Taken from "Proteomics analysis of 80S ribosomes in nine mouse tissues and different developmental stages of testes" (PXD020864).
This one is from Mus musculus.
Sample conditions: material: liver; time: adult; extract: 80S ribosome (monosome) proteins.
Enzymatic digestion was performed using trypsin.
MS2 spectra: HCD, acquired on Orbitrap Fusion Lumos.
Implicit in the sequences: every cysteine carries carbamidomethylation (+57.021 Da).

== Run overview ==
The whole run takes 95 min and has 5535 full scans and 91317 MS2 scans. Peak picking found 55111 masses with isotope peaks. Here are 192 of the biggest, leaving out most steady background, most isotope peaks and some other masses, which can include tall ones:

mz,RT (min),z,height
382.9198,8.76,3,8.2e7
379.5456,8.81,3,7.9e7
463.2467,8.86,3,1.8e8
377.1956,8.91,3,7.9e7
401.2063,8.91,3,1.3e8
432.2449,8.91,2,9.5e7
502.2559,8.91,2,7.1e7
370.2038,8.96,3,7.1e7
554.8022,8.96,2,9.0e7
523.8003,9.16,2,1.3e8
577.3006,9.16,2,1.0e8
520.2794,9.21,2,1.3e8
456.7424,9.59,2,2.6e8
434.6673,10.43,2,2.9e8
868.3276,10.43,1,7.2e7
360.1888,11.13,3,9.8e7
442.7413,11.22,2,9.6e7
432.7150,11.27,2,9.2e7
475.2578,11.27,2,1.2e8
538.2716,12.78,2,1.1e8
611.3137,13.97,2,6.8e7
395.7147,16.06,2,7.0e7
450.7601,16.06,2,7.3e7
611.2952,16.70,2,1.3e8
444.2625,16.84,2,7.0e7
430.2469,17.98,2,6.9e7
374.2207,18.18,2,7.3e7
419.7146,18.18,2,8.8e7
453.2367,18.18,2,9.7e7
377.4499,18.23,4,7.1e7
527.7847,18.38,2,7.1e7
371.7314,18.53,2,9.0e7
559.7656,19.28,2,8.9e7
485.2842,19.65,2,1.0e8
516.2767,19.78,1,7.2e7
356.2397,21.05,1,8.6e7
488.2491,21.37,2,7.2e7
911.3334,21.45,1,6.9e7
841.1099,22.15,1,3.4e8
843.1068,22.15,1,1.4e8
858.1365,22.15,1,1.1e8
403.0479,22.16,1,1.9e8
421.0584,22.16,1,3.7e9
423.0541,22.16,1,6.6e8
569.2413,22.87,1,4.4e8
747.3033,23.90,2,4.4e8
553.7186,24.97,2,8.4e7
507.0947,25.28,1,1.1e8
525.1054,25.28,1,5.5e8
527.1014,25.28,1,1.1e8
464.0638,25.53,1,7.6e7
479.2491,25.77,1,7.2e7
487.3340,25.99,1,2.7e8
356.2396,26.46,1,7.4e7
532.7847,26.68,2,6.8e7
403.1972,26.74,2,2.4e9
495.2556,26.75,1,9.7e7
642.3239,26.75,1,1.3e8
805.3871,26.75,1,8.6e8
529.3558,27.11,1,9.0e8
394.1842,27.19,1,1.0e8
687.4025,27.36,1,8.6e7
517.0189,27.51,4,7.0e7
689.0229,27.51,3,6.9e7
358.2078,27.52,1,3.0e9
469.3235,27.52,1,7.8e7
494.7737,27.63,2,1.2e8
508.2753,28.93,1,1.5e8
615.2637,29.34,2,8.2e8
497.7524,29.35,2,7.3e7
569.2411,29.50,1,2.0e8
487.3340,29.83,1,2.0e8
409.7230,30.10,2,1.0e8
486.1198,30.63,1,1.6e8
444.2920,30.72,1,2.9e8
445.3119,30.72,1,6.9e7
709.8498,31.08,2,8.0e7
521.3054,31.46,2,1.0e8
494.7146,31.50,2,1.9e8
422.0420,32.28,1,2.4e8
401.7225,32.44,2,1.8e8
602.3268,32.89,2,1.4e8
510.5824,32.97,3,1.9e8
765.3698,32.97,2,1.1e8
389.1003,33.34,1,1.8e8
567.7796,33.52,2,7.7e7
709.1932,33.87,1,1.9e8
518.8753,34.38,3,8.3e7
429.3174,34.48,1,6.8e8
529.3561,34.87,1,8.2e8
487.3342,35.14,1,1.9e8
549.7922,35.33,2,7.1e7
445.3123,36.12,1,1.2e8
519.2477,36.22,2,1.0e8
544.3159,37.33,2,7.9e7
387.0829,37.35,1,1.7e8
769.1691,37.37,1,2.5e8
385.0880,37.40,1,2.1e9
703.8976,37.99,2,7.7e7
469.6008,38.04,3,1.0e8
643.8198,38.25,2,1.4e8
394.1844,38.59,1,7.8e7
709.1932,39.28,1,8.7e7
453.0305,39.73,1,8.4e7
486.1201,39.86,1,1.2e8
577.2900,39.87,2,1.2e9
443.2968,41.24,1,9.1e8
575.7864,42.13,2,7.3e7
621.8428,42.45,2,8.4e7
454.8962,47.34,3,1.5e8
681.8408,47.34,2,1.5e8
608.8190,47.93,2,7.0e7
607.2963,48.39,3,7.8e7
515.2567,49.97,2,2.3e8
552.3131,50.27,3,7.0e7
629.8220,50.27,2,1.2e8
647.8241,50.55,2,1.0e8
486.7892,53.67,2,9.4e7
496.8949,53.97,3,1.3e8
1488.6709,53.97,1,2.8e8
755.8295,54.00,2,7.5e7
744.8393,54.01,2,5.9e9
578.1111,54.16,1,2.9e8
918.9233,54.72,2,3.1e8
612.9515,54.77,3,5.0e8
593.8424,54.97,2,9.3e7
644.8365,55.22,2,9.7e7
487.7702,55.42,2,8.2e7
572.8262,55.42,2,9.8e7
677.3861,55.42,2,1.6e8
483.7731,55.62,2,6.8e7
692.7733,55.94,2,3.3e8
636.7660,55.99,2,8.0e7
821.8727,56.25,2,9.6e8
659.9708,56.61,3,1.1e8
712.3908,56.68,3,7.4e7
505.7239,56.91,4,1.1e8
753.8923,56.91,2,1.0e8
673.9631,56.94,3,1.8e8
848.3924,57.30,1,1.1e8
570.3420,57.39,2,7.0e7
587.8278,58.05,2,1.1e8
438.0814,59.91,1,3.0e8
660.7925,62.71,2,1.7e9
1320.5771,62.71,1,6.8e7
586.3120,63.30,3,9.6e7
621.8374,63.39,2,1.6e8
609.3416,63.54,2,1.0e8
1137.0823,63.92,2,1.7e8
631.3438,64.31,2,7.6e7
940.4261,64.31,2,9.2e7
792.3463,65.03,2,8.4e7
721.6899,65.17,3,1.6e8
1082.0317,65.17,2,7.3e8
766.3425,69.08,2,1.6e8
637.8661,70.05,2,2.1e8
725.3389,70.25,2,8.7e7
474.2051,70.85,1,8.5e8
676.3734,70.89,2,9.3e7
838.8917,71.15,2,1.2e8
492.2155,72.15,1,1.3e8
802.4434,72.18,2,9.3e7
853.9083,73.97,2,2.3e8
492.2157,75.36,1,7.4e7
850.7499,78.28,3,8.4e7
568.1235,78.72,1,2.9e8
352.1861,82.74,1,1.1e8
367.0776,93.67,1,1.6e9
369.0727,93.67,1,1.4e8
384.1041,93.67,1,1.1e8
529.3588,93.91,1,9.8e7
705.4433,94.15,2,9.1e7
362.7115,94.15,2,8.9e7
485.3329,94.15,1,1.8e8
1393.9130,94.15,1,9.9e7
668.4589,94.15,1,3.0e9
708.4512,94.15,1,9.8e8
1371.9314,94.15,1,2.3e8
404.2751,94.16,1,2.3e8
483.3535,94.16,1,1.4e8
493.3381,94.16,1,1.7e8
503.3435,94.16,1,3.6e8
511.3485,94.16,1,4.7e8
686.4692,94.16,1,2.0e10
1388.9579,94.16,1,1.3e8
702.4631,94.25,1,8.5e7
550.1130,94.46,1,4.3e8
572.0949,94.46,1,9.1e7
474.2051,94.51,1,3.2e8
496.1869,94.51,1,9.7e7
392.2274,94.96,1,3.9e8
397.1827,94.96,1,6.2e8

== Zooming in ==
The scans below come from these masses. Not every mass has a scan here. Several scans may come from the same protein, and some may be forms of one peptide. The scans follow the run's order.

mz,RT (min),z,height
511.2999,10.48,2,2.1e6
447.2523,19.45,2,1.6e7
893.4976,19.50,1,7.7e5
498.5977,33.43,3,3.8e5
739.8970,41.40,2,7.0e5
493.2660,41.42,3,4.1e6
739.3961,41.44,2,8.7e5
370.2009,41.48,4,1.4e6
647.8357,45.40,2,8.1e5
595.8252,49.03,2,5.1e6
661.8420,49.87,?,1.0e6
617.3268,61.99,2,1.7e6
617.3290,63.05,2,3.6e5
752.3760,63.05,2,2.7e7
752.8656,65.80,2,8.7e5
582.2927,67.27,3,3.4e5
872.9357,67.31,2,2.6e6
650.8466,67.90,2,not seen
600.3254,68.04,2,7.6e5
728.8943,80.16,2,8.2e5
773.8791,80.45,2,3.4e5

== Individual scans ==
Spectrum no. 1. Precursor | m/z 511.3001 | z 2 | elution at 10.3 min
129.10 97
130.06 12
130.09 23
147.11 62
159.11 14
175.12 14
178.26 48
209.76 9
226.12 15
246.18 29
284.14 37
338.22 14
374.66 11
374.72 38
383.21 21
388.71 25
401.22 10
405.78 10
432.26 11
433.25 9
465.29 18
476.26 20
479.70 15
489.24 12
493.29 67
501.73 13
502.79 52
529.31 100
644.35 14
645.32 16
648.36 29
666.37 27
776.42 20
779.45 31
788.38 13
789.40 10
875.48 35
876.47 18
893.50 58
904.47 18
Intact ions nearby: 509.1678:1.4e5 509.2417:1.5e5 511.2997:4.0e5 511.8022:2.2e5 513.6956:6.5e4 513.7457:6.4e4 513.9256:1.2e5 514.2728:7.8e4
Best match: KNIHPWVK
Estimated confidence: 0.99
Assigned peaks:
129.10 97 y1-18
130.06 12 ?
130.09 23 y1-17
147.11 62 y1
159.11 14 ?
175.12 14 ?
178.26 48 ?
209.76 9 ?
226.12 15 b2-17
246.18 29 y2
284.14 37 internal PW
338.22 14 b3-18
374.66 11 ?
374.72 38 ?
383.21 21 internal PWV
388.71 25 b6^2+
401.22 10 ?
405.78 10 ?
432.26 11 y3
433.25 9 ?
465.29 18 a4
476.26 20 b4-17
479.70 15 ?
489.24 12 ?
493.29 67 b4
501.73 13 ?
502.79 52 p-17^2+
529.31 100 y4
644.35 14 ?
645.32 16 ?
648.36 29 ?
666.37 27 y5
776.42 20 b6
779.45 31 y6
788.38 13 ?
789.40 10 ?
875.48 35 b7
876.47 18 y7-17
893.50 58 y7
904.47 18 ?

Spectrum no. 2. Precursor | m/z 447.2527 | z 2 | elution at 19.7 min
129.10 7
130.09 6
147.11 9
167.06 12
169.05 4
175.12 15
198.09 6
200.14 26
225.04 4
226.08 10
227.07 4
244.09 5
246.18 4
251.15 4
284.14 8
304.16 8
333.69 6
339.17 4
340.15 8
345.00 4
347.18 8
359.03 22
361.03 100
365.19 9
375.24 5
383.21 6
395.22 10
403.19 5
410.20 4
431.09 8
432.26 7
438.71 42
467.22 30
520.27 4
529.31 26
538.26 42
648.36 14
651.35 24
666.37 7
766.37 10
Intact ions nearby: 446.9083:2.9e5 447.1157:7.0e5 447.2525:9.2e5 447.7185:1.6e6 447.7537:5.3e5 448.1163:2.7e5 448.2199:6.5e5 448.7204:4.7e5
Compared with scan 1, this peptide measures about 128.09 Da lighter. The peaks in common include that scan's y1, y2, y3, y4 and y5. Shifted by that mass: scan 1's b4 to 365.19 (b3 here).
Best match: NIHPWVK
Estimated confidence: 0.99
Assigned peaks:
129.10 7 y1-18
130.09 6 y1-17
147.11 9 y1
167.06 12 ?
169.05 4 ?
175.12 15 ?
198.09 6 ?
200.14 26 a2
225.04 4 ?
226.08 10 ?
227.07 4 ?
244.09 5 ?
246.18 4 y2
251.15 4 ?
284.14 8 ?
304.16 8 ?
333.69 6 y5^2+
339.17 4 ?
340.15 8 ?
345.00 4 ?
347.18 8 b3-18
359.03 22 ?
361.03 100 ?
365.19 9 b3
375.24 5 ?
383.21 6 ?
395.22 10 ?
403.19 5 ?
410.20 4 ?
431.09 8 ?
432.26 7 y3
438.71 42 ?
467.22 30 ?
520.27 4 ?
529.31 26 y4
538.26 42 ?
648.36 14 ?
651.35 24 ?
666.37 7 y5
766.37 10 ?

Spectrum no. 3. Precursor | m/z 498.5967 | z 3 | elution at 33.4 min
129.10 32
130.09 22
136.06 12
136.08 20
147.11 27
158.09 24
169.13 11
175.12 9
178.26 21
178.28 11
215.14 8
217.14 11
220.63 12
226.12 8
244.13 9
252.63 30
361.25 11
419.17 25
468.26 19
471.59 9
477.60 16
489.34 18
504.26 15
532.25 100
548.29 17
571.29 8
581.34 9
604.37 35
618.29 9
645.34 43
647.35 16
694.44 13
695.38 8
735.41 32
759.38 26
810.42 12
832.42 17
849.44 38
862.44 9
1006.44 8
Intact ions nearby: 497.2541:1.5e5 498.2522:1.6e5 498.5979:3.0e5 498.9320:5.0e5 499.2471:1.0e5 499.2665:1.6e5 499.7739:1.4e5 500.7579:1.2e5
Best match: M[Oxidation]RDILNMDKTLK
Estimated confidence: 0.99
Assigned peaks:
129.10 32 y1-18
130.09 22 y1-17
136.06 12 ?
136.08 20 ?
147.11 27 y1
158.09 24 ?
169.13 11 ?
175.12 9 ?
178.26 21 ?
178.28 11 ?
215.14 8 internal TL
217.14 11 ?
220.63 12 ?
226.12 8 ?
244.13 9 internal DK
252.63 30 ?
361.25 11 y3
419.17 25 b3
468.26 19 b4-64
471.59 9 ?
477.60 16 ?
489.34 18 y4
504.26 15 a4
532.25 100 b4
548.29 17 ?
571.29 8 ?
581.34 9 b5-64
604.37 35 y5
618.29 9 ?
645.34 43 b5
647.35 16 ?
694.44 13 ?
695.38 8 b6-64
735.41 32 y6
759.38 26 b6
810.42 12 ?
832.42 17 y7-17
849.44 38 y7
862.44 9 ?
1006.44 8 ?

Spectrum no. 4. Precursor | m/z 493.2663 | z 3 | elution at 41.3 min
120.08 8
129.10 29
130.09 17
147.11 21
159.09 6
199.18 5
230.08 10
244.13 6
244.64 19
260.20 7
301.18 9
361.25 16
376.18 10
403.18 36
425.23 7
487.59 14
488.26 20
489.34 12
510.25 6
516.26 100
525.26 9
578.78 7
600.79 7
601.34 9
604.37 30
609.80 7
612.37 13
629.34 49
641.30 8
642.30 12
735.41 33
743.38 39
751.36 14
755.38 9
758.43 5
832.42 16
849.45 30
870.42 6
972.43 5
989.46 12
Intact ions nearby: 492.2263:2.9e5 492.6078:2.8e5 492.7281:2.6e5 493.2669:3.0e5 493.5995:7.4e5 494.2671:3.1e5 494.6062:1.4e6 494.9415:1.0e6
Compared with scan 3, this peptide measures about 15.99 Da lighter. Recurring here: scan 3's y1, y3, y4, y5, y6 and y7. Moved by the same mass: that scan's b3 to 403.18, b4 to 516.26, b5 to 629.34, b6 to 743.38.
Best match: MRDILNMDKTLK
Estimated confidence: 0.99
Assigned peaks:
120.08 8 ?
129.10 29 y1-18
130.09 17 y1-17
147.11 21 y1
159.09 6 ?
199.18 5 ?
230.08 10 ?
244.13 6 internal DK
244.64 19 ?
260.20 7 y2
301.18 9 ?
361.25 16 y3
376.18 10 ?
403.18 36 b3
425.23 7 y7^2+
487.59 14 p-17^3+
488.26 20 a4
489.34 12 y4
510.25 6 ?
516.26 100 b4
525.26 9 ?
578.78 7 ?
600.79 7 b10-18^2+
601.34 9 a5
604.37 30 y5
609.80 7 b10^2+
612.37 13 ?
629.34 49 b5
641.30 8 ?
642.30 12 ?
735.41 33 y6
743.38 39 b6
751.36 14 ?
755.38 9 ?
758.43 5 ?
832.42 16 y7-17
849.45 30 y7
870.42 6 ?
972.43 5 b8-17
989.46 12 b8

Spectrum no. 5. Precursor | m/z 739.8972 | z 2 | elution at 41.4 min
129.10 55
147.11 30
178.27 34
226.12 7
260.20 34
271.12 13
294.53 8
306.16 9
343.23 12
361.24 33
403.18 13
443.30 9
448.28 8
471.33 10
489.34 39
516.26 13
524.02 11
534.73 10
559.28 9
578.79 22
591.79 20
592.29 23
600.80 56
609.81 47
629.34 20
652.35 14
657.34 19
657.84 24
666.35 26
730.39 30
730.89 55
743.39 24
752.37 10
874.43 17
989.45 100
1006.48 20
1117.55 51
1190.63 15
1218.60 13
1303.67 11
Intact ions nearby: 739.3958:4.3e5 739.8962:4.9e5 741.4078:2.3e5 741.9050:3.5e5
Best match: MRDILNMDKTLK isolated at M+1
Estimated confidence: 0.99
Assigned peaks:
129.10 55 y1-18
147.11 30 y1
178.27 34 ?
226.12 7 ?
260.20 34 y2
271.12 13 b2-17
294.53 8 ?
306.16 9 ?
343.23 12 y3-18
361.24 33 y3
403.18 13 b3
443.30 9 ?
448.28 8 ?
471.33 10 y4-18
489.34 39 y4
516.26 13 b4
524.02 11 ?
534.73 10 ?
559.28 9 b9^2+
578.79 22 ?
591.79 20 ?
592.29 23 ?
600.80 56 b10-18^2+
609.81 47 b10^2+
629.34 20 b5
652.35 14 ?
657.34 19 b11-18^2+
657.84 24 b11-17^2+
666.35 26 b11^2+
730.39 30 p-18^2+
730.89 55 p-17^2+
743.39 24 b6
752.37 10 ?
874.43 17 b7
989.45 100 b8
1006.48 20 ?
1117.55 51 b9
1190.63 15 y10
1218.60 13 b10
1303.67 11 ?

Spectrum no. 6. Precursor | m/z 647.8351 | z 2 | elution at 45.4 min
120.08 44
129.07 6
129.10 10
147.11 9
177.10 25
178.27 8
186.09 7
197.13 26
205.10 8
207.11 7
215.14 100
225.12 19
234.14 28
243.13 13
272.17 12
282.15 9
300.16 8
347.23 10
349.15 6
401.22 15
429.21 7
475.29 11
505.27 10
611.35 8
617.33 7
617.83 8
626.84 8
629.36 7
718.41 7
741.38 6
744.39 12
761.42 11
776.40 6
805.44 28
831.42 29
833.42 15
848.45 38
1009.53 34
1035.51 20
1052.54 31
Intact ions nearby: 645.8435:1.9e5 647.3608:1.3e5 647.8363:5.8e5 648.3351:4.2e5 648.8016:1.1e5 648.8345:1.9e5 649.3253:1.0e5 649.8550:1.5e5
Best match: EIGFSDK[Carbamyl]QISK
Estimated confidence: 0.90
Assigned peaks:
120.08 44 imm. F
129.07 6 ?
129.10 10 y1-18
147.11 9 y1
177.10 25 internal GF-28
178.27 8 ?
186.09 7 ?
197.13 26 ?
205.10 8 internal GF
207.11 7 ?
215.14 100 a2
225.12 19 b2-18
234.14 28 y2
243.13 13 b2
272.17 12 ?
282.15 9 b3-18
300.16 8 b3
347.23 10 y3
349.15 6 ?
401.22 15 ?
429.21 7 b4-18
475.29 11 y4
505.27 10 ?
611.35 8 ?
617.33 7 ?
617.83 8 ?
626.84 8 ?
629.36 7 y5-17
718.41 7 ?
741.38 6 ?
744.39 12 y6-17
761.42 11 y6
776.40 6 ?
805.44 28 ?
831.42 29 y7-17
833.42 15 ?
848.45 38 y7
1009.53 34 ?
1035.51 20 y9-17
1052.54 31 y9

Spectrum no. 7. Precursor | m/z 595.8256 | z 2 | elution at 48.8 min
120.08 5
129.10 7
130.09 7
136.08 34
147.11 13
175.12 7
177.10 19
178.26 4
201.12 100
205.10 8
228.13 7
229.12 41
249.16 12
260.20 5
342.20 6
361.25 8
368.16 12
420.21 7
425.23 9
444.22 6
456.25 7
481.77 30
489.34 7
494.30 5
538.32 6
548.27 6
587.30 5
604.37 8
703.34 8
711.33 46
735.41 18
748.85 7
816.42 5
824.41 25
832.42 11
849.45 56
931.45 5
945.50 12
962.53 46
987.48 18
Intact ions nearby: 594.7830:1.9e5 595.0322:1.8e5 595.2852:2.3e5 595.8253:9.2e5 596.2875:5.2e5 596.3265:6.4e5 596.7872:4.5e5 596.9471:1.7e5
Relative to scan 4, the neutral mass is about 287.14 Da lighter. Shared peaks include that scan's y1, y2, y3, y4, y5, y6, y7 and y7^2+. Moved by the same mass: that scan's b4 to 229.12 (b2 here), b5 to 342.20 (b3 here), b6 to 456.25 (b4 here).
Best match: DILNMDKTLK
Estimated confidence: 0.99
Assigned peaks:
120.08 5 ?
129.10 7 y1-18
130.09 7 y1-17
136.08 34 ?
147.11 13 y1
175.12 7 ?
177.10 19 ?
178.26 4 ?
201.12 100 a2
205.10 8 ?
228.13 7 internal LN
229.12 41 b2
249.16 12 ?
260.20 5 y2
342.20 6 b3
361.25 8 y3
368.16 12 ?
420.21 7 ?
425.23 9 y7^2+
444.22 6 ?
456.25 7 b4
481.77 30 y8^2+
489.34 7 y4
494.30 5 ?
538.32 6 y9^2+
548.27 6 ?
587.30 5 ?
604.37 8 y5
703.34 8 ?
711.33 46 ?
735.41 18 y6
748.85 7 ?
816.42 5 ?
824.41 25 ?
832.42 11 y7-17
849.45 56 y7
931.45 5 b8
945.50 12 y8-17
962.53 46 y8
987.48 18 ?
Likely co-fragmented peptide: GFYIYQEGSK [z=2] - 205.10: b2 | 368.16: b3 | 420.21: y4 | 548.27: y5 | 711.33: y6 | 824.41: y7 | 987.48: y8

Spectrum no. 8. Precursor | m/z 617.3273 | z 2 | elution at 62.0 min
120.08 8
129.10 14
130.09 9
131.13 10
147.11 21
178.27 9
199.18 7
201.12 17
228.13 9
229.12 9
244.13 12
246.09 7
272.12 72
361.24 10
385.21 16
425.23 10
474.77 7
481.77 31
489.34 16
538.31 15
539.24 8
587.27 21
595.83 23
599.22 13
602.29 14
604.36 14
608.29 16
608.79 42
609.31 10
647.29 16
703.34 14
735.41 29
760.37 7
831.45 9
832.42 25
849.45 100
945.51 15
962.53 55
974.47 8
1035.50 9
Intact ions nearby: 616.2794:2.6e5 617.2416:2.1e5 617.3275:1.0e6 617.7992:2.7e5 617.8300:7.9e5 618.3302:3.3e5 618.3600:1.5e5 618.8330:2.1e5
Compared with scan 7, the neutral mass is about 43.00 Da heavier. Recurring here: that scan's y4, y5, y6, y7, y7^2+, y8, y8^2+ and y9^2+. Moved by the same mass: scan 7's b2 to 272.12, b3 to 385.21, b8 to 974.47.
Best match: [Carbamyl]-DILNMDKTLK
Estimated confidence: 0.85
Assigned peaks:
120.08 8 ?
129.10 14 y1-18
130.09 9 y1-17
131.13 10 ?
147.11 21 y1
178.27 9 ?
199.18 7 ?
201.12 17 ?
228.13 9 internal LN
229.12 9 ?
244.13 12 a2
246.09 7 internal NM
272.12 72 b2
361.24 10 y3
385.21 16 b3
425.23 10 y7^2+
474.77 7 ?
481.77 31 y8^2+
489.34 16 y4
538.31 15 y9^2+
539.24 8 ?
587.27 21 ?
595.83 23 ?
599.22 13 ?
602.29 14 ?
604.36 14 y5
608.29 16 ?
608.79 42 ?
609.31 10 ?
647.29 16 ?
703.34 14 ?
735.41 29 y6
760.37 7 ?
831.45 9 ?
832.42 25 y7-17
849.45 100 y7
945.51 15 y8-17
962.53 55 y8
974.47 8 b8
1035.50 9 ?

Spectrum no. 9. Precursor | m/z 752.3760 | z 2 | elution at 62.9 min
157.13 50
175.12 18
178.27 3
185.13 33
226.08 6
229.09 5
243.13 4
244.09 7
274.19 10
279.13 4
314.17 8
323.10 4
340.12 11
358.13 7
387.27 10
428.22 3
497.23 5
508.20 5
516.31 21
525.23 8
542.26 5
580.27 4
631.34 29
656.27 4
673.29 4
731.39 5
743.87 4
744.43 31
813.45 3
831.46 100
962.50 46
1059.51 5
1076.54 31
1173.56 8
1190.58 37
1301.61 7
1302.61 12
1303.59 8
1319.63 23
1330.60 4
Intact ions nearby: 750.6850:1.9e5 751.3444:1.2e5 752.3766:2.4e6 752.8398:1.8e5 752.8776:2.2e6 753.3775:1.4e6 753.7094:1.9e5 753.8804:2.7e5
Best match: ALENNMSLDEIVR
Estimated confidence: 0.99
Assigned peaks:
157.13 50 a2
175.12 18 y1
178.27 3 ?
185.13 33 b2
226.08 6 internal EN-18
229.09 5 internal NN
243.13 4 internal LE
244.09 7 internal EN
274.19 10 y2
279.13 4 ?
314.17 8 b3
323.10 4 ?
340.12 11 ?
358.13 7 ?
387.27 10 y3
428.22 3 b4
497.23 5 ?
508.20 5 ?
516.31 21 y4
525.23 8 b5-17
542.26 5 b5
580.27 4 ?
631.34 29 y5
656.27 4 b6-17
673.29 4 ?
731.39 5 ?
743.87 4 p-17^2+
744.43 31 y6
813.45 3 y7-18
831.46 100 y7
962.50 46 y8
1059.51 5 y9-17
1076.54 31 y9
1173.56 8 y10-17
1190.58 37 y10
1301.61 7 y11-18
1302.61 12 y11-17
1303.59 8 ?
1319.63 23 y11
1330.60 4 ?

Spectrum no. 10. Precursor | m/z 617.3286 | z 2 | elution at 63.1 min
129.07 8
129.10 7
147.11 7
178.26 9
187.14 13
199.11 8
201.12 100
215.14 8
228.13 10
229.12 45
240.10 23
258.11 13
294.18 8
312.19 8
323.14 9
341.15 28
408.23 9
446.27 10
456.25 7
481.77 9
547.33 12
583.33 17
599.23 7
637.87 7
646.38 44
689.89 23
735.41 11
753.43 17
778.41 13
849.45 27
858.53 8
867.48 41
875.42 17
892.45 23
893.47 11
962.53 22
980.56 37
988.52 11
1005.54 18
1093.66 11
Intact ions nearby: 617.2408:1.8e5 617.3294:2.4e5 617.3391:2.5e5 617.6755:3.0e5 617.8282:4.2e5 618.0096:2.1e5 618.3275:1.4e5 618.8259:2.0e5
Best match: DILNMDK[Carbamyl]TLK
Estimated confidence: 0.40
Assigned peaks:
129.07 8 ?
129.10 7 y1-18
147.11 7 y1
178.26 9 ?
187.14 13 ?
199.11 8 ?
201.12 100 a2
215.14 8 ?
228.13 10 ?
229.12 45 b2
240.10 23 ?
258.11 13 ?
294.18 8 ?
312.19 8 ?
323.14 9 ?
341.15 28 ?
408.23 9 ?
446.27 10 ?
456.25 7 b4
481.77 9 ?
547.33 12 ?
583.33 17 ?
599.23 7 ?
637.87 7 ?
646.38 44 ?
689.89 23 ?
735.41 11 ?
753.43 17 ?
778.41 13 y6
849.45 27 ?
858.53 8 ?
867.48 41 ?
875.42 17 y7-17
892.45 23 y7
893.47 11 ?
962.53 22 ?
980.56 37 ?
988.52 11 y8-17
1005.54 18 y8
1093.66 11 ?

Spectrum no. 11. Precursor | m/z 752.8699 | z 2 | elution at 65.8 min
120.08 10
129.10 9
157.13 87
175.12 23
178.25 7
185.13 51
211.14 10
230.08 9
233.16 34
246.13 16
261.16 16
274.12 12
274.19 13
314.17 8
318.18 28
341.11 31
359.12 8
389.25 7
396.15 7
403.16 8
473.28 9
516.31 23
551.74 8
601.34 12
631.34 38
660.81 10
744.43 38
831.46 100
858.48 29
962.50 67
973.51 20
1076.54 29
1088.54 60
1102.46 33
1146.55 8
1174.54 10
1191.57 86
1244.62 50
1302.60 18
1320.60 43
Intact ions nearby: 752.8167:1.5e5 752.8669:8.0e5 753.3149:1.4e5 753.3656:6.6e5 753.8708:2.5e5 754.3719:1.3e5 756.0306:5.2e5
Compared with scan 9, the neutral mass is about 0.99 Da heavier. Shared peaks include that scan's y1, y2, y4, y5, y6, y7, y8 and y9. Shifted by that mass: scan 9's y10 to 1191.57, y11 to 1320.60.
Best match: ALEN[Deamidated]NMSLDEIVR
Estimated confidence: 0.99
Assigned peaks:
120.08 10 ?
129.10 9 ?
157.13 87 a2
175.12 23 y1
178.25 7 ?
185.13 51 b2
211.14 10 ?
230.08 9 internal N[Deamidated]N
233.16 34 ?
246.13 16 ?
261.16 16 ?
274.12 12 ?
274.19 13 y2
314.17 8 b3
318.18 28 ?
341.11 31 internal EN[Deamidated]N-18
359.12 8 internal EN[Deamidated]N
389.25 7 ?
396.15 7 ?
403.16 8 ?
473.28 9 ?
516.31 23 y4
551.74 8 ?
601.34 12 ?
631.34 38 y5
660.81 10 y11^2+
744.43 38 y6
831.46 100 y7
858.48 29 ?
962.50 67 y8
973.51 20 ?
1076.54 29 y9
1088.54 60 ?
1102.46 33 ?
1146.55 8 ?
1174.54 10 y10-17
1191.57 86 y10
1244.62 50 ?
1302.60 18 y11-18
1320.60 43 y11

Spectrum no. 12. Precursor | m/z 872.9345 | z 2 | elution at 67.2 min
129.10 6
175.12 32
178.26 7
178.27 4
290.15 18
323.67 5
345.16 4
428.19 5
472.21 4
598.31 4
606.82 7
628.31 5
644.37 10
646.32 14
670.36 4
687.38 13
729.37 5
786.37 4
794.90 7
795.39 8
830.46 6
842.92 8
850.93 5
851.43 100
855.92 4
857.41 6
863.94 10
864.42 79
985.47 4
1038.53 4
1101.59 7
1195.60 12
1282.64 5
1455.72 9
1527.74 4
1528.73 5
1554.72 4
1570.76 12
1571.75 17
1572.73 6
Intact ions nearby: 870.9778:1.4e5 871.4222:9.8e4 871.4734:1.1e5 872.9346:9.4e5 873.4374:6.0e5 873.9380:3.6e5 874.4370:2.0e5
Best match: [Carbamyl]-IMGTSPLQIDRAEDR
Estimated confidence: 0.90
Assigned peaks:
129.10 6 a1
175.12 32 y1
178.26 7 ?
178.27 4 ?
290.15 18 y2
323.67 5 ?
345.16 4 b3
428.19 5 b4-18
472.21 4 y4-18
598.31 4 y10-17^2+
606.82 7 y10^2+
628.31 5 y5-18
644.37 10 ?
646.32 14 y5
670.36 4 ?
687.38 13 ?
729.37 5 y13^2+
786.37 4 y14-17^2+
794.90 7 y14^2+
795.39 8 y14^2+ 13C
830.46 6 ?
842.92 8 ?
850.93 5 ?
851.43 100 ?
855.92 4 ?
857.41 6 y7-17
863.94 10 p-18^2+
864.42 79 p-17^2+
985.47 4 y8-17
1038.53 4 ?
1101.59 7 ?
1195.60 12 y10-17
1282.64 5 y11-17
1455.72 9 b13
1527.74 4 ?
1528.73 5 ?
1554.72 4 ?
1570.76 12 b14
1571.75 17 y14-17
1572.73 6 ?

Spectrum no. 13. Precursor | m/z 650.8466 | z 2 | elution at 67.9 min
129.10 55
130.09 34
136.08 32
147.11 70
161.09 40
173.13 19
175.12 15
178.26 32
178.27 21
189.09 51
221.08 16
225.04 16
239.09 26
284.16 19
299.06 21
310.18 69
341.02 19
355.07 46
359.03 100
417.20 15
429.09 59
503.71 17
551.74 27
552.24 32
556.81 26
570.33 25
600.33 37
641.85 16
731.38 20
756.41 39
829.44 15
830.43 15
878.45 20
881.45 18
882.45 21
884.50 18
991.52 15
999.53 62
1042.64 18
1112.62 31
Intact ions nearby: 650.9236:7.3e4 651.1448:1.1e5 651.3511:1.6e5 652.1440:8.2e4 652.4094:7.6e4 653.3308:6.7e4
Best match: TSIDKWFLYK
Estimated confidence: 0.99
Assigned peaks:
129.10 55 y1-18
130.09 34 y1-17
136.08 32 imm. Y
147.11 70 y1
161.09 40 a2
173.13 19 ?
175.12 15 ?
178.26 32 ?
178.27 21 ?
189.09 51 b2
221.08 16 ?
225.04 16 ?
239.09 26 ?
284.16 19 b3-18
299.06 21 ?
310.18 69 y2
341.02 19 ?
355.07 46 ?
359.03 100 ?
417.20 15 b4
429.09 59 ?
503.71 17 ?
551.74 27 ?
552.24 32 ?
556.81 26 y8^2+
570.33 25 y4
600.33 37 y9^2+
641.85 16 p-18^2+
731.38 20 b6
756.41 39 y5
829.44 15 ?
830.43 15 ?
878.45 20 b7
881.45 18 ?
882.45 21 ?
884.50 18 y6
991.52 15 b8
999.53 62 y7
1042.64 18 ?
1112.62 31 y8

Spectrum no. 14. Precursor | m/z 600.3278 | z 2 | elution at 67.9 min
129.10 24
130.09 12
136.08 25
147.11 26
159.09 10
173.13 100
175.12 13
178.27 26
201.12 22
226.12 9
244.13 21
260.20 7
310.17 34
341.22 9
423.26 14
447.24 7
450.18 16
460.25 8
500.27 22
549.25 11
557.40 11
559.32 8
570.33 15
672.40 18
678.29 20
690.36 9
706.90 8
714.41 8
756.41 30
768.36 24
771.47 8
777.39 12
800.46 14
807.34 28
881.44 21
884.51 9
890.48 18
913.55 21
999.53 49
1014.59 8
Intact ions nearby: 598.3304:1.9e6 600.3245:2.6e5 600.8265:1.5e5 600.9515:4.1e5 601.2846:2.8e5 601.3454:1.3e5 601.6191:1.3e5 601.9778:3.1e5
Compared with scan 13, this peptide measures about 101.04 Da lighter. Recurring here: scan 13's y1, y2, y4, y5, y6 and y7. Moved by the same mass: scan 13's b7 to 777.39 (b6 here), b8 to 890.48 (b7 here).
Best match: SIDKWFLYK
Estimated confidence: 0.99
Assigned peaks:
129.10 24 y1-18
130.09 12 y1-17
136.08 25 imm. Y
147.11 26 y1
159.09 10 imm. W
173.13 100 a2
175.12 13 ?
178.27 26 ?
201.12 22 b2
226.12 9 ?
244.13 21 internal DK
260.20 7 ?
310.17 34 y2
341.22 9 ?
423.26 14 y3
447.24 7 ?
450.18 16 ?
460.25 8 ?
500.27 22 y7^2+
549.25 11 ?
557.40 11 ?
559.32 8 ?
570.33 15 y4
672.40 18 ?
678.29 20 ?
690.36 9 ?
706.90 8 ?
714.41 8 ?
756.41 30 y5
768.36 24 ?
771.47 8 ?
777.39 12 b6
800.46 14 ?
807.34 28 ?
881.44 21 ?
884.51 9 y6
890.48 18 b7
913.55 21 ?
999.53 49 y7
1014.59 8 ?

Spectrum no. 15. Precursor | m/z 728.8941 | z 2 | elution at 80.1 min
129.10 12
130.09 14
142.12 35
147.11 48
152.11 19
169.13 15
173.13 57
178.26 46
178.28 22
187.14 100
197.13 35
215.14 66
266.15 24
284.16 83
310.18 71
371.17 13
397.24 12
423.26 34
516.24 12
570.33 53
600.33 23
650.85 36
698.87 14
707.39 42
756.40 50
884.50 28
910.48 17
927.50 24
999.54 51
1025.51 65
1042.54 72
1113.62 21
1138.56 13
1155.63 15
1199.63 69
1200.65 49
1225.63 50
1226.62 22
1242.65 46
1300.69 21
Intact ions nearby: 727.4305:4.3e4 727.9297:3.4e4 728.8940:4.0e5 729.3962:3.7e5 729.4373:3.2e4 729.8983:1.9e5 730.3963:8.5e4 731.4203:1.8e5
Relative to scan 13, the neutral mass is about 156.10 Da heavier. The peaks in common include that scan's y1, y2, y4 and y5. Moved by the same mass: scan 13's y7 to 1155.63 (y8 here).
Best match: LTSIDK[Carbamyl]WFLYK
Estimated confidence: 0.90
Assigned peaks:
129.10 12 y1-18
130.09 14 y1-17
142.12 35 ?
147.11 48 y1
152.11 19 ?
169.13 15 ?
173.13 57 ?
178.26 46 ?
178.28 22 ?
187.14 100 a2
197.13 35 b2-18
215.14 66 b2
266.15 24 ?
284.16 83 b3-18
310.18 71 y2
371.17 13 ?
397.24 12 b4-18
423.26 34 y3
516.24 12 ?
570.33 53 y4
600.33 23 ?
650.85 36 ?
698.87 14 ?
707.39 42 ?
756.40 50 y5
884.50 28 ?
910.48 17 y6-17
927.50 24 y6
999.54 51 ?
1025.51 65 y7-17
1042.54 72 y7
1113.62 21 ?
1138.56 13 ?
1155.63 15 y8
1199.63 69 ?
1200.65 49 ?
1225.63 50 y9-17
1226.62 22 ?
1242.65 46 y9
1300.69 21 ?

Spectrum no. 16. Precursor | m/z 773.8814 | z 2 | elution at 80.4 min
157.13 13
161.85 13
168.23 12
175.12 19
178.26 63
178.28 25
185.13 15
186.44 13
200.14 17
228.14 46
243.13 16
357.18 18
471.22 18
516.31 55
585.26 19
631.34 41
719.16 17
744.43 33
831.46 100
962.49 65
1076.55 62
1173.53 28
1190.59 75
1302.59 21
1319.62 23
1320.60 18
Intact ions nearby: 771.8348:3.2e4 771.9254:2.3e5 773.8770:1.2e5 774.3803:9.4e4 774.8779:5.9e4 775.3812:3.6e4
Against scan 9, the neutral mass is about 43.01 Da heavier. Recurring here: scan 9's y4, y5, y6, y7, y8, y9, y10 and y11. Moved by the same mass: scan 9's b2 to 228.14, b3 to 357.18, b4 to 471.22, b5 to 585.26.
Best match: [Carbamyl]-ALENNMSLDEIVR
Estimated confidence: 0.85
Assigned peaks:
157.13 13 ?
161.85 13 ?
168.23 12 ?
175.12 19 y1
178.26 63 ?
178.28 25 ?
185.13 15 ?
186.44 13 ?
200.14 17 a2
228.14 46 b2
243.13 16 internal LE
357.18 18 b3
471.22 18 b4
516.31 55 y4
585.26 19 b5
631.34 41 y5
719.16 17 ?
744.43 33 y6
831.46 100 y7
962.49 65 y8
1076.55 62 y9
1173.53 28 ?
1190.59 75 y10
1302.59 21 y11-17
1319.62 23 y11
1320.60 18 ?

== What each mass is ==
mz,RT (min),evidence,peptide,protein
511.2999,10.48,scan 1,KNIHPWVK,Cps1
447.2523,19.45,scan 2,NIHPWVK,Cps1
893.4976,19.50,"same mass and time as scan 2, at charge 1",NIHPWVK,Cps1
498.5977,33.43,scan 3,M[Oxidation]RDILNMDKTLK,Cps1
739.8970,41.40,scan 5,MRDILNMDKTLK isolated at M+1,Cps1
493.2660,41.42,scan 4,MRDILNMDKTLK,Cps1
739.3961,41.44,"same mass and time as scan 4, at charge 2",MRDILNMDKTLK,Cps1
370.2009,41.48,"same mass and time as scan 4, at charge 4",MRDILNMDKTLK,Cps1
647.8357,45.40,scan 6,EIGFSDK[Carbamyl]QISK,Cps1
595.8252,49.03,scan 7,DILNMDKTLK,Cps1
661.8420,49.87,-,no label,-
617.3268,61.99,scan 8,[Carbamyl]-DILNMDKTLK,Cps1
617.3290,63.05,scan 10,DILNMDK[Carbamyl]TLK (only a guess),"Cps1, if the peptide is right"
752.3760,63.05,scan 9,ALENNMSLDEIVR,Cps1
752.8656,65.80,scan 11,ALEN[Deamidated]NMSLDEIVR,Cps1
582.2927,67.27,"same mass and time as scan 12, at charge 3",[Carbamyl]-IMGTSPLQIDRAEDR,Cps1
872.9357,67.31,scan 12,[Carbamyl]-IMGTSPLQIDRAEDR,Cps1
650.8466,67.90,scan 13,TSIDKWFLYK,Cps1
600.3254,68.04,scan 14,SIDKWFLYK,Cps1
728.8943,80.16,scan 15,LTSIDK[Carbamyl]WFLYK,Cps1
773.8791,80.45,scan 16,[Carbamyl]-ALENNMSLDEIVR,Cps1

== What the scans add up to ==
- Scans 1, 2, 3, 4, 5, 6, 7, 8, 9, 11, 12, 13, 14, 15 and 16: 10 peptides of Carbamoyl-phosphate synthase [ammonia], mitochondrial (Cps1, Q8C196). These scans cover residues 857-892, 909-919, 935-942 and 1075-1089 of its 1500 residues. Scan 10 may belong here too.